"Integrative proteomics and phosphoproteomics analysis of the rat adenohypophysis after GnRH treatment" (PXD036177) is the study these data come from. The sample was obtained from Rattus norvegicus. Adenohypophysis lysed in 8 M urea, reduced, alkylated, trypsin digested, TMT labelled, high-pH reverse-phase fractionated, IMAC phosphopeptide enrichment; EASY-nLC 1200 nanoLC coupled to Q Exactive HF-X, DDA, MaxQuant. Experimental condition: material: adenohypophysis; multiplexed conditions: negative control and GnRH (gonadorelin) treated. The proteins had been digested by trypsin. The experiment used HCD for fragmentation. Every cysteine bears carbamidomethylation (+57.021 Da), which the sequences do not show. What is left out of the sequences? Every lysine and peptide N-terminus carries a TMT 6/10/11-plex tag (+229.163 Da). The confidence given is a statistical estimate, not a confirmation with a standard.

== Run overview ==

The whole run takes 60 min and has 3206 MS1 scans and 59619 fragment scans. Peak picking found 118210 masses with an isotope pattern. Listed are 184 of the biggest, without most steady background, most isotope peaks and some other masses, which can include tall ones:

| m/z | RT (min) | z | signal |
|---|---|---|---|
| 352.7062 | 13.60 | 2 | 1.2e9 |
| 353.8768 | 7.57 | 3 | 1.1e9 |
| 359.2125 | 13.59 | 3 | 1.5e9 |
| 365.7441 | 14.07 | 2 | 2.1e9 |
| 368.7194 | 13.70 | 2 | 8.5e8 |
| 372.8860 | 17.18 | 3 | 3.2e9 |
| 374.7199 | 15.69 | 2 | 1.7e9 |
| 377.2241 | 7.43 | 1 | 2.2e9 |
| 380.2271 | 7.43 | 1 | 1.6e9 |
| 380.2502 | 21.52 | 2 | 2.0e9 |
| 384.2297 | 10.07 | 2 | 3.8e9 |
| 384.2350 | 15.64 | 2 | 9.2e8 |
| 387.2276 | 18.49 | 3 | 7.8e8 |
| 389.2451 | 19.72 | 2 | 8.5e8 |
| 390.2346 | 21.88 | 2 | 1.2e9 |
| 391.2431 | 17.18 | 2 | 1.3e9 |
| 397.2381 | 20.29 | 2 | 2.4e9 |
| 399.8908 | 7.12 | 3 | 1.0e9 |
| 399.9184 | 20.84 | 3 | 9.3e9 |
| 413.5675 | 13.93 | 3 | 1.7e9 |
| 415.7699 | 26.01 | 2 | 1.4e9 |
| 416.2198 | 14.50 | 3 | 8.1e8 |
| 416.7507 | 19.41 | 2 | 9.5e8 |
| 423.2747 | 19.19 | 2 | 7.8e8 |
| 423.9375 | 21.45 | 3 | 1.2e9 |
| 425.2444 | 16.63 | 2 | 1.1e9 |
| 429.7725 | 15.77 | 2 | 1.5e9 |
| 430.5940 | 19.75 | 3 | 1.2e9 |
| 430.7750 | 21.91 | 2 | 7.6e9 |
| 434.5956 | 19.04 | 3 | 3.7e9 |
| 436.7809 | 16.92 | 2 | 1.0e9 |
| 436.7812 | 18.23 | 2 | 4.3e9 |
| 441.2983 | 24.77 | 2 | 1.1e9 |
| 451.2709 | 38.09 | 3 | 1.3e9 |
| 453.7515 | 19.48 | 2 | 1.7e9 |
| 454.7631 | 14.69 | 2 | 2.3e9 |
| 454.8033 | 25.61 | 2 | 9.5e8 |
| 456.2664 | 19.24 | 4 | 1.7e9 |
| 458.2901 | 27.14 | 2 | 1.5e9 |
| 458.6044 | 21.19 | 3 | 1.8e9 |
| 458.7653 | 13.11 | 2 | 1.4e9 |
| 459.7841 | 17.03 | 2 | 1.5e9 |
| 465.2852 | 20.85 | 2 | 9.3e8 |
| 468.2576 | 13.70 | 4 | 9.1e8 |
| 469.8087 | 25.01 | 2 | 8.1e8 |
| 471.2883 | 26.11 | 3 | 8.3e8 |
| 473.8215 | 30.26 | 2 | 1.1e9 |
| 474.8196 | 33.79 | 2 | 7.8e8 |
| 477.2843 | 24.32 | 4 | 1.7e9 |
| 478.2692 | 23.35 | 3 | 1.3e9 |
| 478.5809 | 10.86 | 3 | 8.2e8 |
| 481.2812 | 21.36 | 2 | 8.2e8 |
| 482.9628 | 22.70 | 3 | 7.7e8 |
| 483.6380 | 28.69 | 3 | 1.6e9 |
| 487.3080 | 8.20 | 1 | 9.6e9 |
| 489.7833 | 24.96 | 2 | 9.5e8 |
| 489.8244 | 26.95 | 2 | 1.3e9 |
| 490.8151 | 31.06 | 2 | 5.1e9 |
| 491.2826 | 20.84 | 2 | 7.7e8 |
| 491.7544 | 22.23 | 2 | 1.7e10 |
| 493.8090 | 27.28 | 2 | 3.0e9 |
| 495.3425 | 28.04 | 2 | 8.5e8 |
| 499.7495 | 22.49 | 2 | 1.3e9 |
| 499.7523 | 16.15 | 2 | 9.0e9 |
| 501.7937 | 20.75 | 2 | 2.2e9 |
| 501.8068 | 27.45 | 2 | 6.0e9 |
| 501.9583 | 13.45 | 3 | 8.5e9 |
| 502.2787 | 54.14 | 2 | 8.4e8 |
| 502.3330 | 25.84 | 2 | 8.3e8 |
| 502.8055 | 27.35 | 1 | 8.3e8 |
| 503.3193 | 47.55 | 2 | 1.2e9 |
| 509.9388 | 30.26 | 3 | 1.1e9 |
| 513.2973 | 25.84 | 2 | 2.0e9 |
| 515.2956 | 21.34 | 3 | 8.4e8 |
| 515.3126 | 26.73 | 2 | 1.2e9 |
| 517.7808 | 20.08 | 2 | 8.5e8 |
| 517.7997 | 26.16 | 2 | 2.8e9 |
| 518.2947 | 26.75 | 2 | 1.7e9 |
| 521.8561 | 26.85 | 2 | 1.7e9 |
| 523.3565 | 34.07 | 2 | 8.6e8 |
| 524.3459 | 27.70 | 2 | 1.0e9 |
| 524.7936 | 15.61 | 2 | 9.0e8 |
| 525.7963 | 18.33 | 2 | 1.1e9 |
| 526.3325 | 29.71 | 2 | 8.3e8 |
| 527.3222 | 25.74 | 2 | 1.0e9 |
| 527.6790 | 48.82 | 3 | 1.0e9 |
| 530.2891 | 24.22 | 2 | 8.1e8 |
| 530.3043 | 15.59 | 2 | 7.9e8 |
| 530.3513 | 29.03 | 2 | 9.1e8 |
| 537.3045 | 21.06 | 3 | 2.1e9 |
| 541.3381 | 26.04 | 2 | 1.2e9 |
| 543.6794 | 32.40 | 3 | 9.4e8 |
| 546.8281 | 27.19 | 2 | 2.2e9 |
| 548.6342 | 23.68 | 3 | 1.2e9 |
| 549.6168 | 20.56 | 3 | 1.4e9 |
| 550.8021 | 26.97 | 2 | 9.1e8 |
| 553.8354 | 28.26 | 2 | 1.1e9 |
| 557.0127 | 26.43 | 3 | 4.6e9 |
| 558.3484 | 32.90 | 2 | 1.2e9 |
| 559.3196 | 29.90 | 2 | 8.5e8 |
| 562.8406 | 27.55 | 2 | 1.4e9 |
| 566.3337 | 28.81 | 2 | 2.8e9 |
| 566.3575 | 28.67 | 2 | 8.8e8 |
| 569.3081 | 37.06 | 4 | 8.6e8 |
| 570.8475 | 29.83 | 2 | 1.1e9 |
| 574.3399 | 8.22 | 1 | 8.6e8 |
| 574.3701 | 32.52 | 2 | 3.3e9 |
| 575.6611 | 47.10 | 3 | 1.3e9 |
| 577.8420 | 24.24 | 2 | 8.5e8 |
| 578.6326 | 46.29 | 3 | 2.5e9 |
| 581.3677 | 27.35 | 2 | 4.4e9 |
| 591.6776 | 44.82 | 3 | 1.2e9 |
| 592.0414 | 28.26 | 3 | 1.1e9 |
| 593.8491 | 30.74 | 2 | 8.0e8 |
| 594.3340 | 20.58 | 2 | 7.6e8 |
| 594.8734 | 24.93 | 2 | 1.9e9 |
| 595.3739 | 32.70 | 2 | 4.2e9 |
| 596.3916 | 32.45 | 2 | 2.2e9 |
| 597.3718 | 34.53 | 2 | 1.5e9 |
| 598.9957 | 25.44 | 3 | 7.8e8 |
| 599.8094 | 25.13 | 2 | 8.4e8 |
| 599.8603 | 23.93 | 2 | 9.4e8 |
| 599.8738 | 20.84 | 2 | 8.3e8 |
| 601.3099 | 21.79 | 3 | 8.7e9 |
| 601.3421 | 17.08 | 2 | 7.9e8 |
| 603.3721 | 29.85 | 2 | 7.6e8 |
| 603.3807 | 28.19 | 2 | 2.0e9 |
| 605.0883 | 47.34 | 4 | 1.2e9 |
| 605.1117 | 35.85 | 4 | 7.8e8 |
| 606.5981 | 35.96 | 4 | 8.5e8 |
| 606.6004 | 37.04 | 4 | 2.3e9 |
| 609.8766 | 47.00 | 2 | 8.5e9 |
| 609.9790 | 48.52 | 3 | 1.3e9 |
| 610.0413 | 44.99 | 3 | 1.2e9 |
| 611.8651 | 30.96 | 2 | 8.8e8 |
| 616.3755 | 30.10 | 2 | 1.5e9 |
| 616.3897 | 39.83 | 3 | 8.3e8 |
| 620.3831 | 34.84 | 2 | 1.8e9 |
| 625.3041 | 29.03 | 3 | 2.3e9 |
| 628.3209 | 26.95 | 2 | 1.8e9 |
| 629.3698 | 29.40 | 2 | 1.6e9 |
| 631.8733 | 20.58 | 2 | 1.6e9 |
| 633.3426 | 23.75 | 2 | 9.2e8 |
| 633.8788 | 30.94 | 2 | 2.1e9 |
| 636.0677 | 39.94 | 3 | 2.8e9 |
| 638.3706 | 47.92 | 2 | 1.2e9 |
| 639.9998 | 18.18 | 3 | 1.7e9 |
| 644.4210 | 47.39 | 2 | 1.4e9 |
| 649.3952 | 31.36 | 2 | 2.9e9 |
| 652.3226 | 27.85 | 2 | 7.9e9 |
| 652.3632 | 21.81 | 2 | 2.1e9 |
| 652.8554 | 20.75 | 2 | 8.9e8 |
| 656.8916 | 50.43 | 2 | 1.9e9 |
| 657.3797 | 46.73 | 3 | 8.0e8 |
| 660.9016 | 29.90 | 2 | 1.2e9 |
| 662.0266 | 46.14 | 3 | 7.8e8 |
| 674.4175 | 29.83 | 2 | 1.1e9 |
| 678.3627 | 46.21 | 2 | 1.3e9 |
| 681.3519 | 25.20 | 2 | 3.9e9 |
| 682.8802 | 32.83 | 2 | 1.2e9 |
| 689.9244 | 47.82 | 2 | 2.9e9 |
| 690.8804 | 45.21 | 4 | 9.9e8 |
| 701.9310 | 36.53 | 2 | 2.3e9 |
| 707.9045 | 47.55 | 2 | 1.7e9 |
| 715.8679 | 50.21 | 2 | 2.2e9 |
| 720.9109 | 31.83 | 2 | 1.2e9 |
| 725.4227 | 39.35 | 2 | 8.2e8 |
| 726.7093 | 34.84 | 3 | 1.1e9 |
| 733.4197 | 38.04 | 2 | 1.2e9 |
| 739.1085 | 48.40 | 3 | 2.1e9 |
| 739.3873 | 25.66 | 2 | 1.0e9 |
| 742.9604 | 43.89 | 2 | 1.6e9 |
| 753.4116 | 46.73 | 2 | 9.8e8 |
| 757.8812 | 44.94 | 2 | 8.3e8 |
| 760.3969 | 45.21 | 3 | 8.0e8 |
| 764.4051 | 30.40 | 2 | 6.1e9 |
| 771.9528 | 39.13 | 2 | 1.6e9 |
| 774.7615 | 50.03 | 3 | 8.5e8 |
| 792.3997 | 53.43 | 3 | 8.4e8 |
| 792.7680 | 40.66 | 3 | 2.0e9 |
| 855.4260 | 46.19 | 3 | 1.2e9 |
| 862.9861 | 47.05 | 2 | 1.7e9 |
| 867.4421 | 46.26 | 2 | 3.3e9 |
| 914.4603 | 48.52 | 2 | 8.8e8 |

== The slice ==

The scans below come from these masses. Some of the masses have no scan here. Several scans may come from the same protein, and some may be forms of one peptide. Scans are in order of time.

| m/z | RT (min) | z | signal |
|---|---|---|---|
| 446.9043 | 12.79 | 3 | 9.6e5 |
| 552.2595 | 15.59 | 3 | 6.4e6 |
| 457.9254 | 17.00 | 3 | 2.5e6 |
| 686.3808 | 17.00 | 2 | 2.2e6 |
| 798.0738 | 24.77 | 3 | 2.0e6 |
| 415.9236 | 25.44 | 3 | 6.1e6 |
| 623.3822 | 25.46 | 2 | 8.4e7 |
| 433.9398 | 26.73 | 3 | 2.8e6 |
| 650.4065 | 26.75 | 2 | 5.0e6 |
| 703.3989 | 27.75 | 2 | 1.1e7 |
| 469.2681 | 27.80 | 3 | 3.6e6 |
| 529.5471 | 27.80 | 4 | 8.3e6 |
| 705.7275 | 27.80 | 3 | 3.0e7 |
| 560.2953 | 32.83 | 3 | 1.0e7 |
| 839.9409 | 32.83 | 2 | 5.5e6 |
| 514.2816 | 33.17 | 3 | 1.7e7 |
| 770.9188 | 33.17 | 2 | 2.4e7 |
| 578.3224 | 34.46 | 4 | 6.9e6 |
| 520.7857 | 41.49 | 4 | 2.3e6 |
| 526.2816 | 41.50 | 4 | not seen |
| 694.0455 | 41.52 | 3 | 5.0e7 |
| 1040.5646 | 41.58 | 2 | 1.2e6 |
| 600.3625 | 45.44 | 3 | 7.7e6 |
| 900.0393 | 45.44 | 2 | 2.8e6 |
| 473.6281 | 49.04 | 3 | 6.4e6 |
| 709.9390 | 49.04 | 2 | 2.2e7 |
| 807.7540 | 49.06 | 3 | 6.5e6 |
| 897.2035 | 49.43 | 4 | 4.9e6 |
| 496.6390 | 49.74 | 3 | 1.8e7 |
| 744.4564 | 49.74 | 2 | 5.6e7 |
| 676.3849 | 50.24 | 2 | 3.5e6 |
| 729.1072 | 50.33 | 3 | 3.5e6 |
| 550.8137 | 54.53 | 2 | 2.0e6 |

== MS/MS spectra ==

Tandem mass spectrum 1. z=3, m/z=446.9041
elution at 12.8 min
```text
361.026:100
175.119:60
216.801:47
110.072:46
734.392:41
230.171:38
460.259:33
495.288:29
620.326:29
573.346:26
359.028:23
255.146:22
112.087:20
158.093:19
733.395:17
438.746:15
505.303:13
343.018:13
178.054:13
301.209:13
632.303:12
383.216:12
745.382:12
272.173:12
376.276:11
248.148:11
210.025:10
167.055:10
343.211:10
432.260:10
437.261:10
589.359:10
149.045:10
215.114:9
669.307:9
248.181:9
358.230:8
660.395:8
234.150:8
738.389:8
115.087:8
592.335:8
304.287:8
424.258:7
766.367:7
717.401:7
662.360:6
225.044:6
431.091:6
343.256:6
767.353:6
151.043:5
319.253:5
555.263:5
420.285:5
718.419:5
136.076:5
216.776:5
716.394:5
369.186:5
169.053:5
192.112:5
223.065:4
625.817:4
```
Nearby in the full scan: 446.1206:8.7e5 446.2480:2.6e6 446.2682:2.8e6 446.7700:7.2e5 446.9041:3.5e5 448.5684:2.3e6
Labelled peaks:
* 110.072 = Imm-H
* 112.087 = Imm-R-NH3
* 158.093 = y1-NH3
* 175.119 = y1
* 192.112 = y3 2+
* 230.171 = intact tag
* 383.216 = y3
* 460.259 = b2
* 555.263 = y5
* 573.346 = b3
* 669.307 = y6
* 766.367 = y7
Putative peptide: TELPNGDHAR [fair, 80%]; anything else [speculative, 20%]

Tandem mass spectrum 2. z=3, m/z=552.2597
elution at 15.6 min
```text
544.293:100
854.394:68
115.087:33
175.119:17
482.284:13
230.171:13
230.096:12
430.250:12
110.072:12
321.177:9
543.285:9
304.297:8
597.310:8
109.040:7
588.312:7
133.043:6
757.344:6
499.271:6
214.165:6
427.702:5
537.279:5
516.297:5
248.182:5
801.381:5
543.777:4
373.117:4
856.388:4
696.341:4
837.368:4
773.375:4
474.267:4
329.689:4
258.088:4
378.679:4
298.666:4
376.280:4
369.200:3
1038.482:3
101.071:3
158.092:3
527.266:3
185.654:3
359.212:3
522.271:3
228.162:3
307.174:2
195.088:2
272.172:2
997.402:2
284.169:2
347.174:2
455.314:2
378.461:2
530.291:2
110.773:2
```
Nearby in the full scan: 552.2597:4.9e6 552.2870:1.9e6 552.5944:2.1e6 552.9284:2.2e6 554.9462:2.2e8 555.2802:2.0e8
Labelled peaks:
* 110.072 = Imm-H
* 133.043 = Imm-C(cam)
* 158.092 = y1-NH3
* 175.119 = y1
* 195.088 = internal-GH
* 230.171 = intact tag
* 359.212 = b1
* 369.200 = y3
* 373.117 = internal-PCD
* 427.702 = y7 2+
* 430.250 = b2
* 482.284 = y4
* 516.297 = a3
* 527.266 = b3-NH3
* 544.293 = b3
* 597.310 = y5
* 757.344 = y6
* 801.381 = b5
* 837.368 = y7-NH3
* 854.394 = y7
* 997.402 = y8-NH3
Putative peptide: EANPCPCDIGHR [firm, 99%]

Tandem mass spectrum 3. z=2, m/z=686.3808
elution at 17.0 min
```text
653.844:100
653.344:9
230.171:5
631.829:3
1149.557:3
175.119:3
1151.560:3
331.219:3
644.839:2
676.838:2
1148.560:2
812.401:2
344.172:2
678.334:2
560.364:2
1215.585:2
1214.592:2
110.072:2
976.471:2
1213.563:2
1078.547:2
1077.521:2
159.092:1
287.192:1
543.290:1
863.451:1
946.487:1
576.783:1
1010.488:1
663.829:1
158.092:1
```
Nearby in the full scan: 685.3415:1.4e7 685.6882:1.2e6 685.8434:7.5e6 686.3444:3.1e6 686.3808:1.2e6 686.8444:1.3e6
Labelled peaks:
* 230.171 = intact tag
* 287.192 = b1
* 543.290 = y8 2+
* 560.364 = y3
* 812.401 = b6
Putative peptide: GPPESDSPK [good, 90%]

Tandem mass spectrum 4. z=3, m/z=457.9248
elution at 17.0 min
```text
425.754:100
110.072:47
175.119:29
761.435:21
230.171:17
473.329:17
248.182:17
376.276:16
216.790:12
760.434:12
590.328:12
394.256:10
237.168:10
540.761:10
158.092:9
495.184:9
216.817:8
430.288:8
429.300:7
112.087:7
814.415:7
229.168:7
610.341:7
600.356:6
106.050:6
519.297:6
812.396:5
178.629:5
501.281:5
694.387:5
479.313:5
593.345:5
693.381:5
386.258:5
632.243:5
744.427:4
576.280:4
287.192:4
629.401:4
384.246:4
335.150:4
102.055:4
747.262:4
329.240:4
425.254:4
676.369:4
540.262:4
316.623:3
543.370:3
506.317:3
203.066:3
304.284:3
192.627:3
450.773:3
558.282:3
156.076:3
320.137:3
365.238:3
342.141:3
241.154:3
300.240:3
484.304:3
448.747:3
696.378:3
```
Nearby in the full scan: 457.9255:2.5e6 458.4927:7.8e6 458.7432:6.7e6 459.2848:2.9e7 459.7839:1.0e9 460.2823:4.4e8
Labelled peaks:
* 102.055 = Imm-E
* 230.171 = intact tag
* 237.168 = y2 2+
* 287.192 = b1
* 376.276 = y1
* 384.246 = b2
* 473.329 = y2
* 610.341 = b4
* 812.396 = b6
Putative peptide: GPPESDSPK [good, 90%]

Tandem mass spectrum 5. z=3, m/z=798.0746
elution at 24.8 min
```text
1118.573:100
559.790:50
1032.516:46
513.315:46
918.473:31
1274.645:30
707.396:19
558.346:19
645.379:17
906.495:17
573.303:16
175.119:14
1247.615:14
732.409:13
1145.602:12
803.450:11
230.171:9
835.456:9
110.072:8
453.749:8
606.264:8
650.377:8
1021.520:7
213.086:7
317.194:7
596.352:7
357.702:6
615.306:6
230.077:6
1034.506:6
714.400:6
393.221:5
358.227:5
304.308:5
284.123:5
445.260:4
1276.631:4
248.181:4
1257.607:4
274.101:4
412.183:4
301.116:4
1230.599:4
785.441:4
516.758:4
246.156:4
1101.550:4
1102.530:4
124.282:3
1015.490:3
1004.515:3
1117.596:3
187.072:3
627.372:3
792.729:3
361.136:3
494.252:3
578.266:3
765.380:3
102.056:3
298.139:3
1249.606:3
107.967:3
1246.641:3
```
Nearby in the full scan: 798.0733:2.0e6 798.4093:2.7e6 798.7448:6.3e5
Labelled peaks:
* 102.056 = Imm-E
* 110.072 = Imm-H
* 175.119 = y1
* 187.072 = internal-AD
* 213.086 = internal-PD
* 230.077 = internal-DN
* 230.171 = intact tag
* 246.156 = y2
* 274.101 = internal-SAD
* 284.123 = internal-PDA
* 301.116 = internal-ADN
* 317.194 = y3
* 358.227 = b1
* 361.136 = internal-SSAD
* 412.183 = internal-PDAQ
* 445.260 = b2
* 453.749 = y9 2+
* 513.315 = y5
* 558.346 = b3
* 559.790 = y11 2+
* 606.264 = internal-PDAQGH
* 615.306 = y12-H2O 2+
* 627.372 = b4-H2O
* 645.379 = b4
* 650.377 = y6
* 707.396 = y7
* 714.400 = b5-H2O
* 732.409 = b5
* 785.441 = b6-H2O
* 803.450 = b6
* 835.456 = y8
* 906.495 = y9
* 918.473 = b7
* 1015.490 = b8-NH3
* 1021.520 = y10
* 1032.516 = b8
* 1101.550 = y11-NH3
* 1118.573 = y11
* 1145.602 = b9
* 1230.599 = y12-NH3
* 1247.615 = y12
* 1257.607 = b10-NH3
* 1274.645 = b10
Putative peptide: QSLSSADNLEPDAQGHPVAAR [firm, 99%]

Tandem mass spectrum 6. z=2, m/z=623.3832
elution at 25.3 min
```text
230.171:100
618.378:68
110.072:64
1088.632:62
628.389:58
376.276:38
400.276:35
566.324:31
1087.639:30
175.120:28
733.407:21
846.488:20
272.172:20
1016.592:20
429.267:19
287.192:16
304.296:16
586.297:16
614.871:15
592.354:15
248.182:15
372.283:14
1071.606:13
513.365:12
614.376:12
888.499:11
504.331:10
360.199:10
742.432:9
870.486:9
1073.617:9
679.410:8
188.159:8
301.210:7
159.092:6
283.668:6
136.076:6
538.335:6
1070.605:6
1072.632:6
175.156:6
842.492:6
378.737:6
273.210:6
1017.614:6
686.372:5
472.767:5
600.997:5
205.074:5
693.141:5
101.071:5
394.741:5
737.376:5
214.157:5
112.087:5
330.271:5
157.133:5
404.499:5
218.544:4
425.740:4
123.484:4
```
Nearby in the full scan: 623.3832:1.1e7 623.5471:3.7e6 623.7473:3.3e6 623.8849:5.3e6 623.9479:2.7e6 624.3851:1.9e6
Labelled peaks:
* 101.071 = Imm-Q
* 230.171 = intact tag
* 287.192 = b1
* 372.283 = a2
* 376.276 = y1
* 400.276 = b2
* 504.331 = y2
* 513.365 = b3
* 614.376 = precursor-H2O 2+
* 614.871 = precursor-NH3 2+
* 618.378 = y3
* 628.389 = b4
* 733.407 = y4
* 742.432 = b5
* 842.492 = a6
* 846.488 = y5
* 870.486 = b6
Putative peptide: GLIDNQK [firm, 99%]

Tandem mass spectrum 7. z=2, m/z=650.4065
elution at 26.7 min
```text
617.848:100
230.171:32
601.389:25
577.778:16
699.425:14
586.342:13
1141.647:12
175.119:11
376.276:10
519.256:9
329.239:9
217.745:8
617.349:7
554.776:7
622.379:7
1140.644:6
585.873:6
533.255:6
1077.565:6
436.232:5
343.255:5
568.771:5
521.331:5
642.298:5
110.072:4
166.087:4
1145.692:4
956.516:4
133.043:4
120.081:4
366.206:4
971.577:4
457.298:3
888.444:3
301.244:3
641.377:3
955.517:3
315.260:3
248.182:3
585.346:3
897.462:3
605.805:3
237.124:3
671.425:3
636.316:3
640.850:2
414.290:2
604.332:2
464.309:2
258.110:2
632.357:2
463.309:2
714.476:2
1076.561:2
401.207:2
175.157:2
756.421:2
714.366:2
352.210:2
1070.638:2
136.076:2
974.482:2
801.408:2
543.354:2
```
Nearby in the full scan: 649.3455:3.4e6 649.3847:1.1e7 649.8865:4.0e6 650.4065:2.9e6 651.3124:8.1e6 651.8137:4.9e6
Labelled peaks:
* 230.171 = intact tag
* 301.244 = a1
* 329.239 = b1
* 376.276 = y1
* 457.298 = b2
* 586.342 = b3
* 601.389 = y3
* 699.425 = b4
* 714.476 = y4
* 971.577 = y6
Putative peptide: VQEIPQK [firm, 98%]

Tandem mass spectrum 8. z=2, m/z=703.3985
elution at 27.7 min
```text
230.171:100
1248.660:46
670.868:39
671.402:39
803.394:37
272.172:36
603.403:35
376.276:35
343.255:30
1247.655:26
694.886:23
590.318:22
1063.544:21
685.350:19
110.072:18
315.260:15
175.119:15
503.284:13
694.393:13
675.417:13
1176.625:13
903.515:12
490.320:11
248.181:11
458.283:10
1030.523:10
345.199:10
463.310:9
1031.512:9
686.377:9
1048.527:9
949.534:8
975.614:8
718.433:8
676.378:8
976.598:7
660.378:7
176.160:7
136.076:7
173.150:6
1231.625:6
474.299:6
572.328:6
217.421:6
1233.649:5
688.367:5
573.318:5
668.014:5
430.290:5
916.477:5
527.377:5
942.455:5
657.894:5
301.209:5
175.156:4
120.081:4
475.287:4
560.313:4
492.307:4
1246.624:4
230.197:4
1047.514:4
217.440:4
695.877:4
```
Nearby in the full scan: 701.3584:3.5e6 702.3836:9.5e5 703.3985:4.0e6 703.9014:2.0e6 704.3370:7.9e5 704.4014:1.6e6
Labelled peaks:
* 230.171 = intact tag
* 315.260 = a1
* 343.255 = b1
* 376.276 = y1
* 475.287 = a2
* 490.320 = y2
* 503.284 = b2
* 560.313 = b3
* 603.403 = y3
* 688.367 = b4
* 694.393 = precursor-H2O 2+
* 694.886 = precursor-NH3 2+
* 718.433 = y4
* 803.394 = b5
* 903.515 = y6
* 916.477 = b6
* 1030.523 = b7
* 1063.544 = y7
Putative peptide: LCGQDLNK [firm, 99%]

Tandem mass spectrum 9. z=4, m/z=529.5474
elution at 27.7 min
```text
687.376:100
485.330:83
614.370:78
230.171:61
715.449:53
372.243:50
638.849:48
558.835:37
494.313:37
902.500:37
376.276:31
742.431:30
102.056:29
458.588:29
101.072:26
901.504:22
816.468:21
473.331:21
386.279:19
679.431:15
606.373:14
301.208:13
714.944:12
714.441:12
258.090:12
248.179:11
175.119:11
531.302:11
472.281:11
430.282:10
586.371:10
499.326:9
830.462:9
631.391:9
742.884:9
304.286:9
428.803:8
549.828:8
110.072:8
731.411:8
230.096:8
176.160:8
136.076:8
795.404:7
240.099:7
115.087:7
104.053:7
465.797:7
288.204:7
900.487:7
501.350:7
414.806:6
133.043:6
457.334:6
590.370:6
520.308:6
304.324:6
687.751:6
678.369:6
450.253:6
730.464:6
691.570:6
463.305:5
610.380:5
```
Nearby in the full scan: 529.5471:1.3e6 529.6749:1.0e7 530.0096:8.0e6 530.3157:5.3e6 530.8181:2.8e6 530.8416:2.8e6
Labelled peaks:
* 101.072 = Imm-Q
* 102.056 = Imm-E
* 133.043 = Imm-C(cam)
* 230.096 = internal-PC-CO
* 230.171 = intact tag
* 258.090 = internal-PC
* 301.208 = b1
* 372.243 = b2
* 376.276 = y1
* 457.334 = a3
* 458.588 = y10 3+
* 465.797 = y6 2+
* 473.331 = y2
* 485.330 = b3
* 494.313 = y7 2+
* 549.828 = y8-H2O 2+
* 558.835 = y8 2+
* 614.370 = b4
* 638.849 = y9 2+
* 678.369 = y10-H2O 2+
* 687.376 = y10 2+
* 714.441 = a5
* 742.431 = b5
* 742.884 = y11-NH3 2+
Putative peptide: AALEQPCEGSLTRPK [firm, 99%]

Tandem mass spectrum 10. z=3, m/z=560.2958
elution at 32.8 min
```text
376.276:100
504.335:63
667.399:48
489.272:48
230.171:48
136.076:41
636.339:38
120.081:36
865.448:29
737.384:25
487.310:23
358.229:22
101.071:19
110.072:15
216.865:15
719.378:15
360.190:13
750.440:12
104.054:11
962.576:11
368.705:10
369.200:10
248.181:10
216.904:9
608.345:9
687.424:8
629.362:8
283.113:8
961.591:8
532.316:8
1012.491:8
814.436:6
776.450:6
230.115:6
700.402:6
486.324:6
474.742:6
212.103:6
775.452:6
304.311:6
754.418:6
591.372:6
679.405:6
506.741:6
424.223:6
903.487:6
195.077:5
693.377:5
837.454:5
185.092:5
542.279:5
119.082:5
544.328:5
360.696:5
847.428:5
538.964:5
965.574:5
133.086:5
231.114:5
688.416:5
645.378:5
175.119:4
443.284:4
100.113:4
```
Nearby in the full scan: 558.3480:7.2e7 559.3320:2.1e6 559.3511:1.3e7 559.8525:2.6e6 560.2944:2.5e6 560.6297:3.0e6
Labelled peaks:
* 101.071 = Imm-Q
* 104.054 = Imm-M
* 120.081 = Imm-F
* 136.076 = Imm-Y
* 212.103 = internal-TQ-H2O
* 230.115 = internal-TQ
* 230.171 = intact tag
* 358.229 = b1
* 376.276 = y1
* 486.324 = y2-H2O
* 487.310 = y2-NH3
* 489.272 = b2
* 504.335 = y2
* 538.964 = precursor-CH4SO 3+
* 608.345 = a3
* 636.339 = b3
* 667.399 = y3
* 719.378 = b4-H2O
* 737.384 = b4
* 750.440 = y4-CH4SO
* 814.436 = y4
* 837.454 = a5
* 847.428 = b5-H2O
* 865.448 = b5
* 1012.491 = b6
Putative peptide: QMFTQM[Oxidation]YQK [firm, 99%]

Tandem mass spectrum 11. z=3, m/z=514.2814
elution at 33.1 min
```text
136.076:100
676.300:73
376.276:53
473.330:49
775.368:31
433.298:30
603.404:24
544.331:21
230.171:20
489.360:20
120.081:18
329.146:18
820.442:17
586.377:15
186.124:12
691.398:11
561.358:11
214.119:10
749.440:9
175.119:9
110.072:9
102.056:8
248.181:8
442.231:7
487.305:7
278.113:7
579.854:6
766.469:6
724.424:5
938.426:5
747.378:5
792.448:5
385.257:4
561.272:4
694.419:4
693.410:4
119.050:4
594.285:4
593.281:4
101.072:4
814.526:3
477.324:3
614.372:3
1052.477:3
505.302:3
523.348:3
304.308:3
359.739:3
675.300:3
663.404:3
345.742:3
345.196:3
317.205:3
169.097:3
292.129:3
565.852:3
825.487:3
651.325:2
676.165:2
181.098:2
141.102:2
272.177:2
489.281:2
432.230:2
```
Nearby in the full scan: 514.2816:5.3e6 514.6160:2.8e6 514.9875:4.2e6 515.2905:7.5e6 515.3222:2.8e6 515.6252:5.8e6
Labelled peaks:
* 102.056 = Imm-E
* 136.076 = Imm-Y
* 230.171 = intact tag
* 278.113 = internal-YN
* 317.205 = a1
* 345.196 = b1
* 376.276 = y1
* 432.230 = b2
* 489.360 = y2
* 561.272 = b3
* 586.377 = y3-NH3
* 603.404 = y3
* 676.300 = b4
* 747.378 = a5
* 749.440 = y4-NH3
* 766.469 = y4
* 775.368 = b5
* 938.426 = b6
* 1052.477 = b7
Putative peptide: DSEDVYNLK [firm, 99%]

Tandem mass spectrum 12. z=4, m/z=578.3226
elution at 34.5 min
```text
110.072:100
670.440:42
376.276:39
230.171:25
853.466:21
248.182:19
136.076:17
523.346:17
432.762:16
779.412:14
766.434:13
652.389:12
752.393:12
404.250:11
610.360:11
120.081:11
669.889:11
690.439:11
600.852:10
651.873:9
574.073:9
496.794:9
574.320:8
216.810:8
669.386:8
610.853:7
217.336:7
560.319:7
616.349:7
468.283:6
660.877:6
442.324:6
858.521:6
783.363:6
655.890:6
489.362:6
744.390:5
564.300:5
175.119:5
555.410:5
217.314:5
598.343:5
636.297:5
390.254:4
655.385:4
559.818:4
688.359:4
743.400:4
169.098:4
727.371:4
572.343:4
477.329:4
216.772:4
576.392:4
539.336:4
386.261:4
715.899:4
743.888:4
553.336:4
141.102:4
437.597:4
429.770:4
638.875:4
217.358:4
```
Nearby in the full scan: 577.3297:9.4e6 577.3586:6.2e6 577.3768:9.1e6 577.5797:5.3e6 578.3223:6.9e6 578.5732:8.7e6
Labelled peaks:
* 110.072 = Imm-H
* 120.081 = Imm-F
* 230.171 = intact tag
* 376.276 = y1
* 404.250 = b5 2+
* 432.762 = b6 2+
* 442.324 = b2
* 468.283 = b7 2+
* 496.794 = b8 2+
* 523.346 = y2
* 553.336 = b9 2+
* 555.410 = b3
* 574.073 = precursor-NH3 4+
* 574.320 = precursor-NH3 4+ iso1
* 610.360 = b10 2+
* 651.873 = b11-H2O 2+
* 652.389 = y3
* 660.877 = b11 2+
* 670.440 = b4
* 688.359 = y10 2+
* 743.400 = y12-H2O 2+
* 743.888 = y12-NH3 2+
* 744.390 = y12-NH3 2+ iso1
* 752.393 = y12 2+
* 766.434 = y4
* 853.466 = y5
Putative peptide: VLLDHGAGINTHSNEFK [firm, 99%]

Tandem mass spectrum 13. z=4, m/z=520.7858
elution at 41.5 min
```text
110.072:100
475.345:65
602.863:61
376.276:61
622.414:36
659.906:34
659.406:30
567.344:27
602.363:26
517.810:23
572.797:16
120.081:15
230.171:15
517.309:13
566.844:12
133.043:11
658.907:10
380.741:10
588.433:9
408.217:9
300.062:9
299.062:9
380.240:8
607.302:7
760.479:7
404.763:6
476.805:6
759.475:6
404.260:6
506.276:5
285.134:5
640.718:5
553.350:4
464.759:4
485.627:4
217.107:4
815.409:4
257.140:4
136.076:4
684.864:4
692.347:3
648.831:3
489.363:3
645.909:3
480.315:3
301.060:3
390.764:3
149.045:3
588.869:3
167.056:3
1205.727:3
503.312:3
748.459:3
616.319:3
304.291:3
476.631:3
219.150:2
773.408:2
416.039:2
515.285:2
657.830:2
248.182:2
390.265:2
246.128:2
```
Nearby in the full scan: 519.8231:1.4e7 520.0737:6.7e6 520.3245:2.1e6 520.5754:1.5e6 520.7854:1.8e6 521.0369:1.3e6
Labelled peaks:
* 110.072 = Imm-H
* 133.043 = Imm-C(cam)
* 136.076 = Imm-Y
* 230.171 = intact tag
* 376.276 = y1
* 408.217 = b5 2+
* 464.759 = b6 2+
* 475.345 = y2
* 480.315 = b2
* 506.276 = b7-H2O 2+
* 515.285 = b7 2+
* 572.797 = b8 2+
* 588.433 = y3
* 607.302 = b9-H2O 2+
* 616.319 = b9 2+
* 657.830 = b10-H2O 2+
* 748.459 = y4
Putative peptide: LHYGDLTDSTCLVK [firm, 99%]

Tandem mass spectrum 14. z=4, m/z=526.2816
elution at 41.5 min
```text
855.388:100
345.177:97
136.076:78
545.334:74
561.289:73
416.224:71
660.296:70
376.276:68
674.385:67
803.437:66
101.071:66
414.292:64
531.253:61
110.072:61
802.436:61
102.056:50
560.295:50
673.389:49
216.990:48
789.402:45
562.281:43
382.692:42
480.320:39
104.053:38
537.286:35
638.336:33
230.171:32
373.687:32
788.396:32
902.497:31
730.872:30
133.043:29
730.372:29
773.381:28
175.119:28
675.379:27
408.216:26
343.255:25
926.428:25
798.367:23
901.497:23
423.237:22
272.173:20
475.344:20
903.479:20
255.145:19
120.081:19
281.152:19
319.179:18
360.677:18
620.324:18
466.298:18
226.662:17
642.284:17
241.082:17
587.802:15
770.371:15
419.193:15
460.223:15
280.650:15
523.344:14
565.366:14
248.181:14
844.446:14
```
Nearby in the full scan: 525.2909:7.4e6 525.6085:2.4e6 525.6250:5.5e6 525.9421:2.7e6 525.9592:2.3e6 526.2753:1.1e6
Compared with scan 13, the neutral mass is about 21.98 Da heavier. Recurring here: that scan's b2, b5 2+, y1 and y2.
Labelled peaks:
* 110.072 = Imm-H
* 133.043 = Imm-C(cam)
* 136.076 = Imm-Y
* 230.171 = intact tag
* 343.255 = b1
* 376.276 = y1
* 408.216 = b5 2+
* 475.344 = y2
* 480.320 = b2
* 587.802 = y8 2+
* 730.372 = y11 2+
* 730.872 = y11 2+ iso1
Putative peptide: LHYGDLTDSTCLVK + a sodium ion in place of a proton (+21.982 Da) (site open) [fair, 75%]; anything else [speculative, 25%]

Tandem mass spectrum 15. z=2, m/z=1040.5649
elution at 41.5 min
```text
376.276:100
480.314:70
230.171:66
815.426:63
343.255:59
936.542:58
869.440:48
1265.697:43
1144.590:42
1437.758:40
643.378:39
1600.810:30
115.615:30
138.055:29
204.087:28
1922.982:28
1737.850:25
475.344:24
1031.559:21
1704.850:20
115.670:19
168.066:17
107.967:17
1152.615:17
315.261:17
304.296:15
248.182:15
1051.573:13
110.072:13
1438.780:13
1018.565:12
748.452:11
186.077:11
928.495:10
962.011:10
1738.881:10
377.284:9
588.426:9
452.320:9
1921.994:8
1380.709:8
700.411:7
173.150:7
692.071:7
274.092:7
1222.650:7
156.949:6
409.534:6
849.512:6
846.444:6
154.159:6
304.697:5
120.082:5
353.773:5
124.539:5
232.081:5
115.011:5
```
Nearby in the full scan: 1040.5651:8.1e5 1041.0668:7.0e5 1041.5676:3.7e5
Same neutral mass as scan 13, in a different charge state and at about the same time. Shared peaks include that scan's b2, y1, y2, y3 and y4.
Labelled peaks:
* 110.072 = Imm-H
* 230.171 = intact tag
* 315.261 = a1
* 343.255 = b1
* 376.276 = y1
* 452.320 = a2
* 475.344 = y2
* 480.314 = b2
* 588.426 = y3
* 643.378 = b3
* 748.452 = y4
* 815.426 = b5
* 849.512 = y5
* 869.440 = y13 2+
* 936.542 = y6
* 1031.559 = precursor-H2O 2+
* 1051.573 = y7
* 1144.590 = b8
* 1152.615 = y8
* 1265.697 = y9
* 1437.758 = y11
* 1600.810 = y12
* 1704.850 = b13
Putative peptide: LHYGDLTDSTCLVK [firm, 99%]

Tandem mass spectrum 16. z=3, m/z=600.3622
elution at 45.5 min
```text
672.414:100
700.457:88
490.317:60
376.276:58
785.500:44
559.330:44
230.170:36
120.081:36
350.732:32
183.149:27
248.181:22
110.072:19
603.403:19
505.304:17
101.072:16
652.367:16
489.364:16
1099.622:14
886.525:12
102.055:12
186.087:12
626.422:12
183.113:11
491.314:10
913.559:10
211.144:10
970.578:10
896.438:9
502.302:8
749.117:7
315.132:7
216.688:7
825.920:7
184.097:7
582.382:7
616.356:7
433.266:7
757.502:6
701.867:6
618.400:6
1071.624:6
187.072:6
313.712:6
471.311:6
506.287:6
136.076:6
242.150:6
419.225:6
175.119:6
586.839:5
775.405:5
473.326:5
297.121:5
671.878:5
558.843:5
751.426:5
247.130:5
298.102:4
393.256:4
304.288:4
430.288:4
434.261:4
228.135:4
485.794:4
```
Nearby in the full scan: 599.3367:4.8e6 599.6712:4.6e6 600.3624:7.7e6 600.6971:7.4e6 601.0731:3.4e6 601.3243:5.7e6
Labelled peaks:
* 101.072 = Imm-Q
* 102.055 = Imm-E
* 183.149 = internal-PL-CO
* 186.087 = internal-QG
* 187.072 = internal-GE
* 211.144 = internal-PL
* 228.135 = internal-LN
* 230.170 = intact tag
* 242.150 = internal-IQ
* 297.121 = internal-QGE-H2O
* 315.132 = internal-QGE
* 350.732 = y4 2+
* 376.276 = y1
* 430.288 = b2
* 490.317 = y2
* 559.330 = b3
* 603.403 = y3
* 672.414 = b4
* 700.457 = y4
* 757.502 = a5
* 785.500 = b5
* 886.525 = y6
* 913.559 = b6
* 970.578 = b7
* 1071.624 = a8
* 1099.622 = b8
Putative peptide: SLELIQGEPLNK [firm, 99%]

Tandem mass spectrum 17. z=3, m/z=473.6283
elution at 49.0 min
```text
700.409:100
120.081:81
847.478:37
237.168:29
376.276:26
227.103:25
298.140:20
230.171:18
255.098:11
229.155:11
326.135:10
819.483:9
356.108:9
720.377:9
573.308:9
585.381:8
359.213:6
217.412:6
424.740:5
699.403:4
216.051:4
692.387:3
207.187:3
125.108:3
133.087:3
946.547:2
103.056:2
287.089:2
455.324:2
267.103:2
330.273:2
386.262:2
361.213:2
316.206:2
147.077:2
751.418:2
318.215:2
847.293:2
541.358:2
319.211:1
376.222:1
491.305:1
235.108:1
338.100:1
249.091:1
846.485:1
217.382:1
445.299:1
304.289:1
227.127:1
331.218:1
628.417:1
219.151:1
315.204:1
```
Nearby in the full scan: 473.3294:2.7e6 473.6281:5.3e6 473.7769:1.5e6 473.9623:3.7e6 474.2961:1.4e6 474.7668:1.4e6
Labelled peaks:
* 120.081 = Imm-F
* 230.171 = intact tag
* 237.168 = y2 2+
* 331.218 = a1
* 359.213 = b1
* 376.276 = y1
* 585.381 = b3
* 700.409 = b4
* 819.483 = a5
* 847.478 = b5
* 946.547 = b6
Putative peptide: ELLDFVPK [good, 95%]

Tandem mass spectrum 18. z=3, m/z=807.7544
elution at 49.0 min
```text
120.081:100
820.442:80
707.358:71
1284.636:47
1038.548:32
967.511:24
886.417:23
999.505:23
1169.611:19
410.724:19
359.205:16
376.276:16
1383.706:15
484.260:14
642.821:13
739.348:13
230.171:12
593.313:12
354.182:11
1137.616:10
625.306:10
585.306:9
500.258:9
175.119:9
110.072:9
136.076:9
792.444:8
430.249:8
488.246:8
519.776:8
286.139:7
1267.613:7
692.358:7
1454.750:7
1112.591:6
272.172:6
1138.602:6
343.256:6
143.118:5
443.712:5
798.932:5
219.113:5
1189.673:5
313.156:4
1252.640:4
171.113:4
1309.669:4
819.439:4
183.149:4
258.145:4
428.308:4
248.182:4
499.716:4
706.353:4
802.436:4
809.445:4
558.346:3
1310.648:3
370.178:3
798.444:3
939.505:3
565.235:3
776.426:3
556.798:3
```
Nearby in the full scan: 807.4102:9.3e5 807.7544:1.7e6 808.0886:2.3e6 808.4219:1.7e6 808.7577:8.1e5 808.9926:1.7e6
Labelled peaks:
* 110.072 = Imm-H
* 120.081 = Imm-F
* 136.076 = Imm-Y
* 143.118 = internal-AV-CO
* 171.113 = internal-AV
* 175.119 = y1
* 219.113 = internal-FA
* 230.171 = intact tag
* 272.172 = y2
* 286.139 = internal-AVN[Deamidated]
* 313.156 = y5 2+
* 359.205 = y3
* 370.178 = y6 2+
* 430.249 = b2
* 443.712 = y7 2+
* 488.246 = y4
* 500.258 = y8 2+
* 556.798 = y9 2+
* 585.306 = y10 2+
* 593.313 = b3
* 625.306 = y5
* 642.821 = y11 2+
* 692.358 = y12 2+
* 707.358 = b4
* 739.348 = y6
* 792.444 = a5
* 802.436 = b5-H2O
* 820.442 = b5
* 886.417 = y7
* 967.511 = b6
* 999.505 = y8
* 1038.548 = b7
* 1112.591 = y9
* 1137.616 = b8
* 1169.611 = y10
* 1252.640 = b9
* 1267.613 = y11-NH3
* 1284.636 = y11
* 1309.669 = b10
* 1383.706 = y12
* 1454.750 = y13
Putative peptide: EAYNLFAVN[Deamidated]GILFNHESPR [firm, 99%]

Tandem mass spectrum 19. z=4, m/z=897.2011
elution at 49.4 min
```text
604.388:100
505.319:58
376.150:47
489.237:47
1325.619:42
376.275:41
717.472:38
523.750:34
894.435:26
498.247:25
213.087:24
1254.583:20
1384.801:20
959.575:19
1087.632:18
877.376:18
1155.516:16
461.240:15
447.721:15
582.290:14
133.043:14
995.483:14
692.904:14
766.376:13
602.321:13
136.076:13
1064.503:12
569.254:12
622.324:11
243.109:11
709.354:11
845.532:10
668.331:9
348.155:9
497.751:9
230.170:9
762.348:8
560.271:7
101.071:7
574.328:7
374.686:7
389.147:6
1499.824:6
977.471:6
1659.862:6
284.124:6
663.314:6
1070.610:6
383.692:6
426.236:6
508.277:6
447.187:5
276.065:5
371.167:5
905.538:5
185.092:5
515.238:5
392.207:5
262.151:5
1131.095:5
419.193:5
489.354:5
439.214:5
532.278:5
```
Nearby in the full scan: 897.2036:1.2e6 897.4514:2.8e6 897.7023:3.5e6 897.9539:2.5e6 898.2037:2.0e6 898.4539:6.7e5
Labelled peaks:
* 101.071 = Imm-Q
* 133.043 = Imm-C(cam)
* 136.076 = Imm-Y
* 185.092 = internal-PS
* 213.087 = internal-PD
* 230.170 = intact tag
* 243.109 = internal-QN
* 276.065 = internal-CD
* 284.124 = internal-APD
* 371.167 = internal-QNQ
* 376.150 = internal-PDY
* 376.275 = y1
* 389.147 = internal-LCD
* 426.236 = internal-PSIQ
* 447.187 = internal-APDY
* 489.237 = internal-PDYI
* 505.319 = y2
* 508.277 = b2
* 602.321 = internal-PDYIL
* 604.388 = y3
* 622.324 = b3
* 692.904 = y10 2+
* 709.354 = b4
* 717.472 = y4
* 762.348 = internal-PDYILC
* 766.376 = b5
* 845.532 = y5
* 894.435 = b6
* 959.575 = y6
* 977.471 = b7-H2O
* 995.483 = b7
* 1070.610 = y7-NH3
* 1087.632 = y7
* 1131.095 = y17 2+
* 1155.516 = b8
* 1254.583 = b9
* 1325.619 = b10
* 1384.801 = y10
* 1499.824 = y11
* 1659.862 = y12
Putative peptide: FMNSGQTCVAPDYILCDPSIQNQIVEK [firm, 99%]

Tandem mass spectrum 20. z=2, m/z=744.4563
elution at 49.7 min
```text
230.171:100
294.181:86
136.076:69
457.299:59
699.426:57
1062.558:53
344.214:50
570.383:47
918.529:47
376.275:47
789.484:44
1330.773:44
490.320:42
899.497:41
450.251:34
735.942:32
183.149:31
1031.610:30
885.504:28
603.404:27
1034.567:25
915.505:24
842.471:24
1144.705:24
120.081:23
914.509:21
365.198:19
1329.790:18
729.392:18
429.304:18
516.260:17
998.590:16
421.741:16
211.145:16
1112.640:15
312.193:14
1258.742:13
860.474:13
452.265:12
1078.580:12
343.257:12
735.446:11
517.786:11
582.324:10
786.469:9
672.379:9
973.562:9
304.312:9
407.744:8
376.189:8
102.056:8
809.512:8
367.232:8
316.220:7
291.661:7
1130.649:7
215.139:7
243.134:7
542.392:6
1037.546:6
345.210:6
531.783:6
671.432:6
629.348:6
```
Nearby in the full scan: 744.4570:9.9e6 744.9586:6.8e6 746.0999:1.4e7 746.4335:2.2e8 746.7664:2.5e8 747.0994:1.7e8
Labelled peaks:
* 102.056 = Imm-E
* 215.139 = internal-IE-CO
* 230.171 = intact tag
* 243.134 = internal-IE
* 316.220 = a1
* 344.214 = b1
* 376.275 = y1
* 429.304 = a2
* 457.299 = b2
* 490.320 = y2
* 542.392 = a3
* 570.383 = b3
* 603.404 = y3
* 671.432 = a4
* 699.426 = b4
* 735.446 = precursor-H2O 2+
* 735.942 = precursor-NH3 2+
* 789.484 = y4
* 885.504 = b5
* 918.529 = y5
* 998.590 = b6
* 1031.610 = y6
* 1112.640 = b7
* 1144.705 = y7
Putative peptide: NLIEWLNK [firm, 99%]

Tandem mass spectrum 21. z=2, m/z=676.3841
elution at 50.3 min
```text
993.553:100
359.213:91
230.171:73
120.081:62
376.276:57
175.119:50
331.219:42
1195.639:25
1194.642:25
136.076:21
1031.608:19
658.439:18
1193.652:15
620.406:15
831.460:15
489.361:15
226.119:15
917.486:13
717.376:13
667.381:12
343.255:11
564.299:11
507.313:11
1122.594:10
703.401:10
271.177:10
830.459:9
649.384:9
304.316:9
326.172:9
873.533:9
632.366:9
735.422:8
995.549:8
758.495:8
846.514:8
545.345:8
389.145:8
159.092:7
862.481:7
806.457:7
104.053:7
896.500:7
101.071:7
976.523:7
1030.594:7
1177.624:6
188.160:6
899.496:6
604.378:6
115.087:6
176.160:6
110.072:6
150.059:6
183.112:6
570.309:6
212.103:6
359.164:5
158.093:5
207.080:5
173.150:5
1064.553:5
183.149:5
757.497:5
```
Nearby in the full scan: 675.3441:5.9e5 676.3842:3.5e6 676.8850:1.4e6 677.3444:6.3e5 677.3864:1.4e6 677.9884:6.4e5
Labelled peaks:
* 120.081 = Imm-F
* 158.093 = y1-NH3
* 175.119 = y1
* 212.103 = internal-PGG
* 230.171 = intact tag
* 271.177 = y2-NH3
* 331.219 = a1
* 359.213 = b1
* 570.309 = b4
* 667.381 = precursor-H2O 2+
* 717.376 = b5
* 830.459 = b6
* 896.500 = y8
* 917.486 = b7
* 976.523 = y9-NH3
* 993.553 = y9
* 1064.553 = b8
Putative peptide: EPGGFLSFLR [firm, 99%]

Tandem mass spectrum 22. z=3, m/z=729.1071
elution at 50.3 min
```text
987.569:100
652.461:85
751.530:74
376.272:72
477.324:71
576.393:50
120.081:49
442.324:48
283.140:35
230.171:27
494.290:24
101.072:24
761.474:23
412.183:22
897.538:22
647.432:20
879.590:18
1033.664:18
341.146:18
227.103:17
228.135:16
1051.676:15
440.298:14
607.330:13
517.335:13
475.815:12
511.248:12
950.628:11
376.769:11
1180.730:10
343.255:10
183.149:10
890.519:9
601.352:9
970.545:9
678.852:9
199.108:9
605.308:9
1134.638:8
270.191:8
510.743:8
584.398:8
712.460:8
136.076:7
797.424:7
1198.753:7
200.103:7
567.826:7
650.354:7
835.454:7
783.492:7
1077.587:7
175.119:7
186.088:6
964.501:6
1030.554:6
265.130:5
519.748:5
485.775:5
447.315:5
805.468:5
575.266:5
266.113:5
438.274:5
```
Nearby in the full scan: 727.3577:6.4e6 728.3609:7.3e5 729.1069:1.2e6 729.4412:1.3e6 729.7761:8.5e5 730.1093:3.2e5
Labelled peaks:
* 101.072 = Imm-Q
* 120.081 = Imm-F
* 186.088 = internal-NA
* 199.108 = internal-PE-CO
* 200.103 = internal-QA
* 227.103 = internal-PE
* 228.135 = internal-VQ
* 230.171 = intact tag
* 341.146 = internal-PEN
* 343.255 = b1
* 376.272 = y1
* 412.183 = internal-PENA
* 438.274 = internal-PLVQ
* 442.324 = b2
* 477.324 = y2
* 485.775 = y7-NH3 2+
* 494.290 = y7 2+
* 567.826 = y8 2+
* 576.393 = y3
* 647.432 = y4
* 652.461 = b4
* 751.530 = b5
* 761.474 = y5
* 879.590 = b6
* 890.519 = y6
* 950.628 = b7
* 970.545 = y7-NH3
* 987.569 = y7
* 1033.664 = b8-H2O
* 1051.676 = b8
* 1134.638 = y8
* 1180.730 = b9-H2O
* 1198.753 = b9
Putative peptide: LVPLVQATFPENAVTK [firm, 99%]

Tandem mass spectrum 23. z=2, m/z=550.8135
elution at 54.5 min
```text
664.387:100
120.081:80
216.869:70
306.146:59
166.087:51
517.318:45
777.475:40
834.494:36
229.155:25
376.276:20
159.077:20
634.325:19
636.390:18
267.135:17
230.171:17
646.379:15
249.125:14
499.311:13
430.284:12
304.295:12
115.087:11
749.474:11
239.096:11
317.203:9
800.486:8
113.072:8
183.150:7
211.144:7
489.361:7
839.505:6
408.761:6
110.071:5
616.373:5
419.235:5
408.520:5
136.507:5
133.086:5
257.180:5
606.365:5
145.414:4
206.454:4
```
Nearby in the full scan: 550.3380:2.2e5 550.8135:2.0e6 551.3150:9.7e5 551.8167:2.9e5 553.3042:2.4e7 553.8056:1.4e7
Labelled peaks:
* 120.081 = Imm-F
* 159.077 = internal-GT
* 166.087 = y1
* 230.171 = intact tag
* 249.125 = y2-H2O
* 267.135 = y2
* 306.146 = y3-H2O
* 317.203 = b1
* 419.235 = y4-H2O
* 430.284 = b2
* 499.311 = b3-H2O
* 517.318 = b3
* 636.390 = a4
* 646.379 = b4-H2O
* 664.387 = b4
* 749.474 = a5
* 777.475 = b5
* 834.494 = b6
Putative peptide: SLSFLGTF [firm, 99%]

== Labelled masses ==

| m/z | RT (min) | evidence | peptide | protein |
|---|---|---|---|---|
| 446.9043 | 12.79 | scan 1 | TELPNGDHAR (uncertain) | Arfgef2, if the peptide is right |
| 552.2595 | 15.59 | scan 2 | EANPCPCDIGHR | Cmbl |
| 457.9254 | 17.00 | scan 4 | GPPESDSPK | Ank1 |
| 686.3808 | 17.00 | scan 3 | GPPESDSPK | Ank1 |
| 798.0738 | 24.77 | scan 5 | QSLSSADNLEPDAQGHPVAAR | Arfgef2 |
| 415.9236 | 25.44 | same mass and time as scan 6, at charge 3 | GLIDNQK | Aldh3a1 |
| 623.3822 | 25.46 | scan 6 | GLIDNQK | Aldh3a1 |
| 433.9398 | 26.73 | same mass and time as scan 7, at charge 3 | VQEIPQK | Gmds |
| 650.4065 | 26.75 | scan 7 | VQEIPQK | Gmds |
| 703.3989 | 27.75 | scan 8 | LCGQDLNK | Dpagt1 |
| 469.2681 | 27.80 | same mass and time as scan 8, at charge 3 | LCGQDLNK | Dpagt1 |
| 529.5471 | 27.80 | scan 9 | AALEQPCEGSLTRPK | Cplx2 |
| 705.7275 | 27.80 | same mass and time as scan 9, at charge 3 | AALEQPCEGSLTRPK | Cplx2 |
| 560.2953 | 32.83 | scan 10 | QMFTQM[Oxidation]YQK | Anxa7 |
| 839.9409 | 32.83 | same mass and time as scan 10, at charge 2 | QMFTQM[Oxidation]YQK | Anxa7 |
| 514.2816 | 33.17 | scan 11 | DSEDVYNLK | Cmbl |
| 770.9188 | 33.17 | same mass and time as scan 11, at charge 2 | DSEDVYNLK | Cmbl |
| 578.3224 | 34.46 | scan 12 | VLLDHGAGINTHSNEFK | Ankhd1 |
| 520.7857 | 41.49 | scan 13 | LHYGDLTDSTCLVK | Gmds |
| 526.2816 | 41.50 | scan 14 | LHYGDLTDSTCLVK plus a sodium ion in place of a proton (+21.982 Da), site not determined (uncertain) | Gmds, if the peptide is right |
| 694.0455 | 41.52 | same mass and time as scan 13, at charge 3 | LHYGDLTDSTCLVK | Gmds |
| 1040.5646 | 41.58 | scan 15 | LHYGDLTDSTCLVK | Gmds |
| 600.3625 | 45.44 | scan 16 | SLELIQGEPLNK | Ankhd1 |
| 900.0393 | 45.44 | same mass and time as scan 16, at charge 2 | SLELIQGEPLNK | Ankhd1 |
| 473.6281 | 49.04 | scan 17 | ELLDFVPK | Ank1 |
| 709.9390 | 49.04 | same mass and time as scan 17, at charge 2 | ELLDFVPK | Ank1 |
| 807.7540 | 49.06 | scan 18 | EAYNLFAVN[Deamidated]GILFNHESPR | Gmds |
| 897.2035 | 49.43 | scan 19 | FMNSGQTCVAPDYILCDPSIQNQIVEK | Aldh3a1 |
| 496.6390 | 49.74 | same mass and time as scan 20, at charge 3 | NLIEWLNK | Cmbl |
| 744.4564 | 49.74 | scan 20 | NLIEWLNK | Cmbl |
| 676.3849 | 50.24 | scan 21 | EPGGFLSFLR | Ank1 |
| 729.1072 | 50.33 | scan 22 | LVPLVQATFPENAVTK | Ank1 |
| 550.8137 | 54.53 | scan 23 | SLSFLGTF | Dpagt1 |

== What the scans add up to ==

- Scans 2, 11 and 20: 3 peptides of Carboxymethylenebutenolidase homolog (Cmbl, Q7TP52). These scans cover residues 4-15, 160-168 and 236-243 of its 245 residues.
- Scans 3, 4, 17, 21 and 22: 4 peptides of Ankyrin 1 (Ank1, A0A8I5ZJ94). These scans cover residues 883-890, 1128-1143, 1376-1385 and 1798-1806 of its 1908 residues.
- Scans 6 and 19: 2 peptides of Aldehyde dehydrogenase, dimeric NADP-preferring (Aldh3a1, P11883). These scans cover residues 237-263 and 296-302 of its 453 residues.
- Scans 7, 13, 15 and 18: 3 peptides of GDP-mannose 4,6 dehydratase (Gmds, F7FFK9). These scans cover residues 82-95, 162-168 and 195-213 of its 372 residues. Scan 14 may belong here too.
- Scans 8 and 23: 2 peptides of UDP-N-acetylglucosamine--dolichyl-phosphate N-acetylglucosaminephosphotransferase (Dpagt1, Q6P4Z8). These scans cover residues 43-50 and 327-334 of its 410 residues.
- Scans 12 and 16: 2 peptides of K Homology domain-containing protein (Ankhd1, A0ABK0LAD1). These scans cover residues 349-365 and 796-807 of its 2540 residues.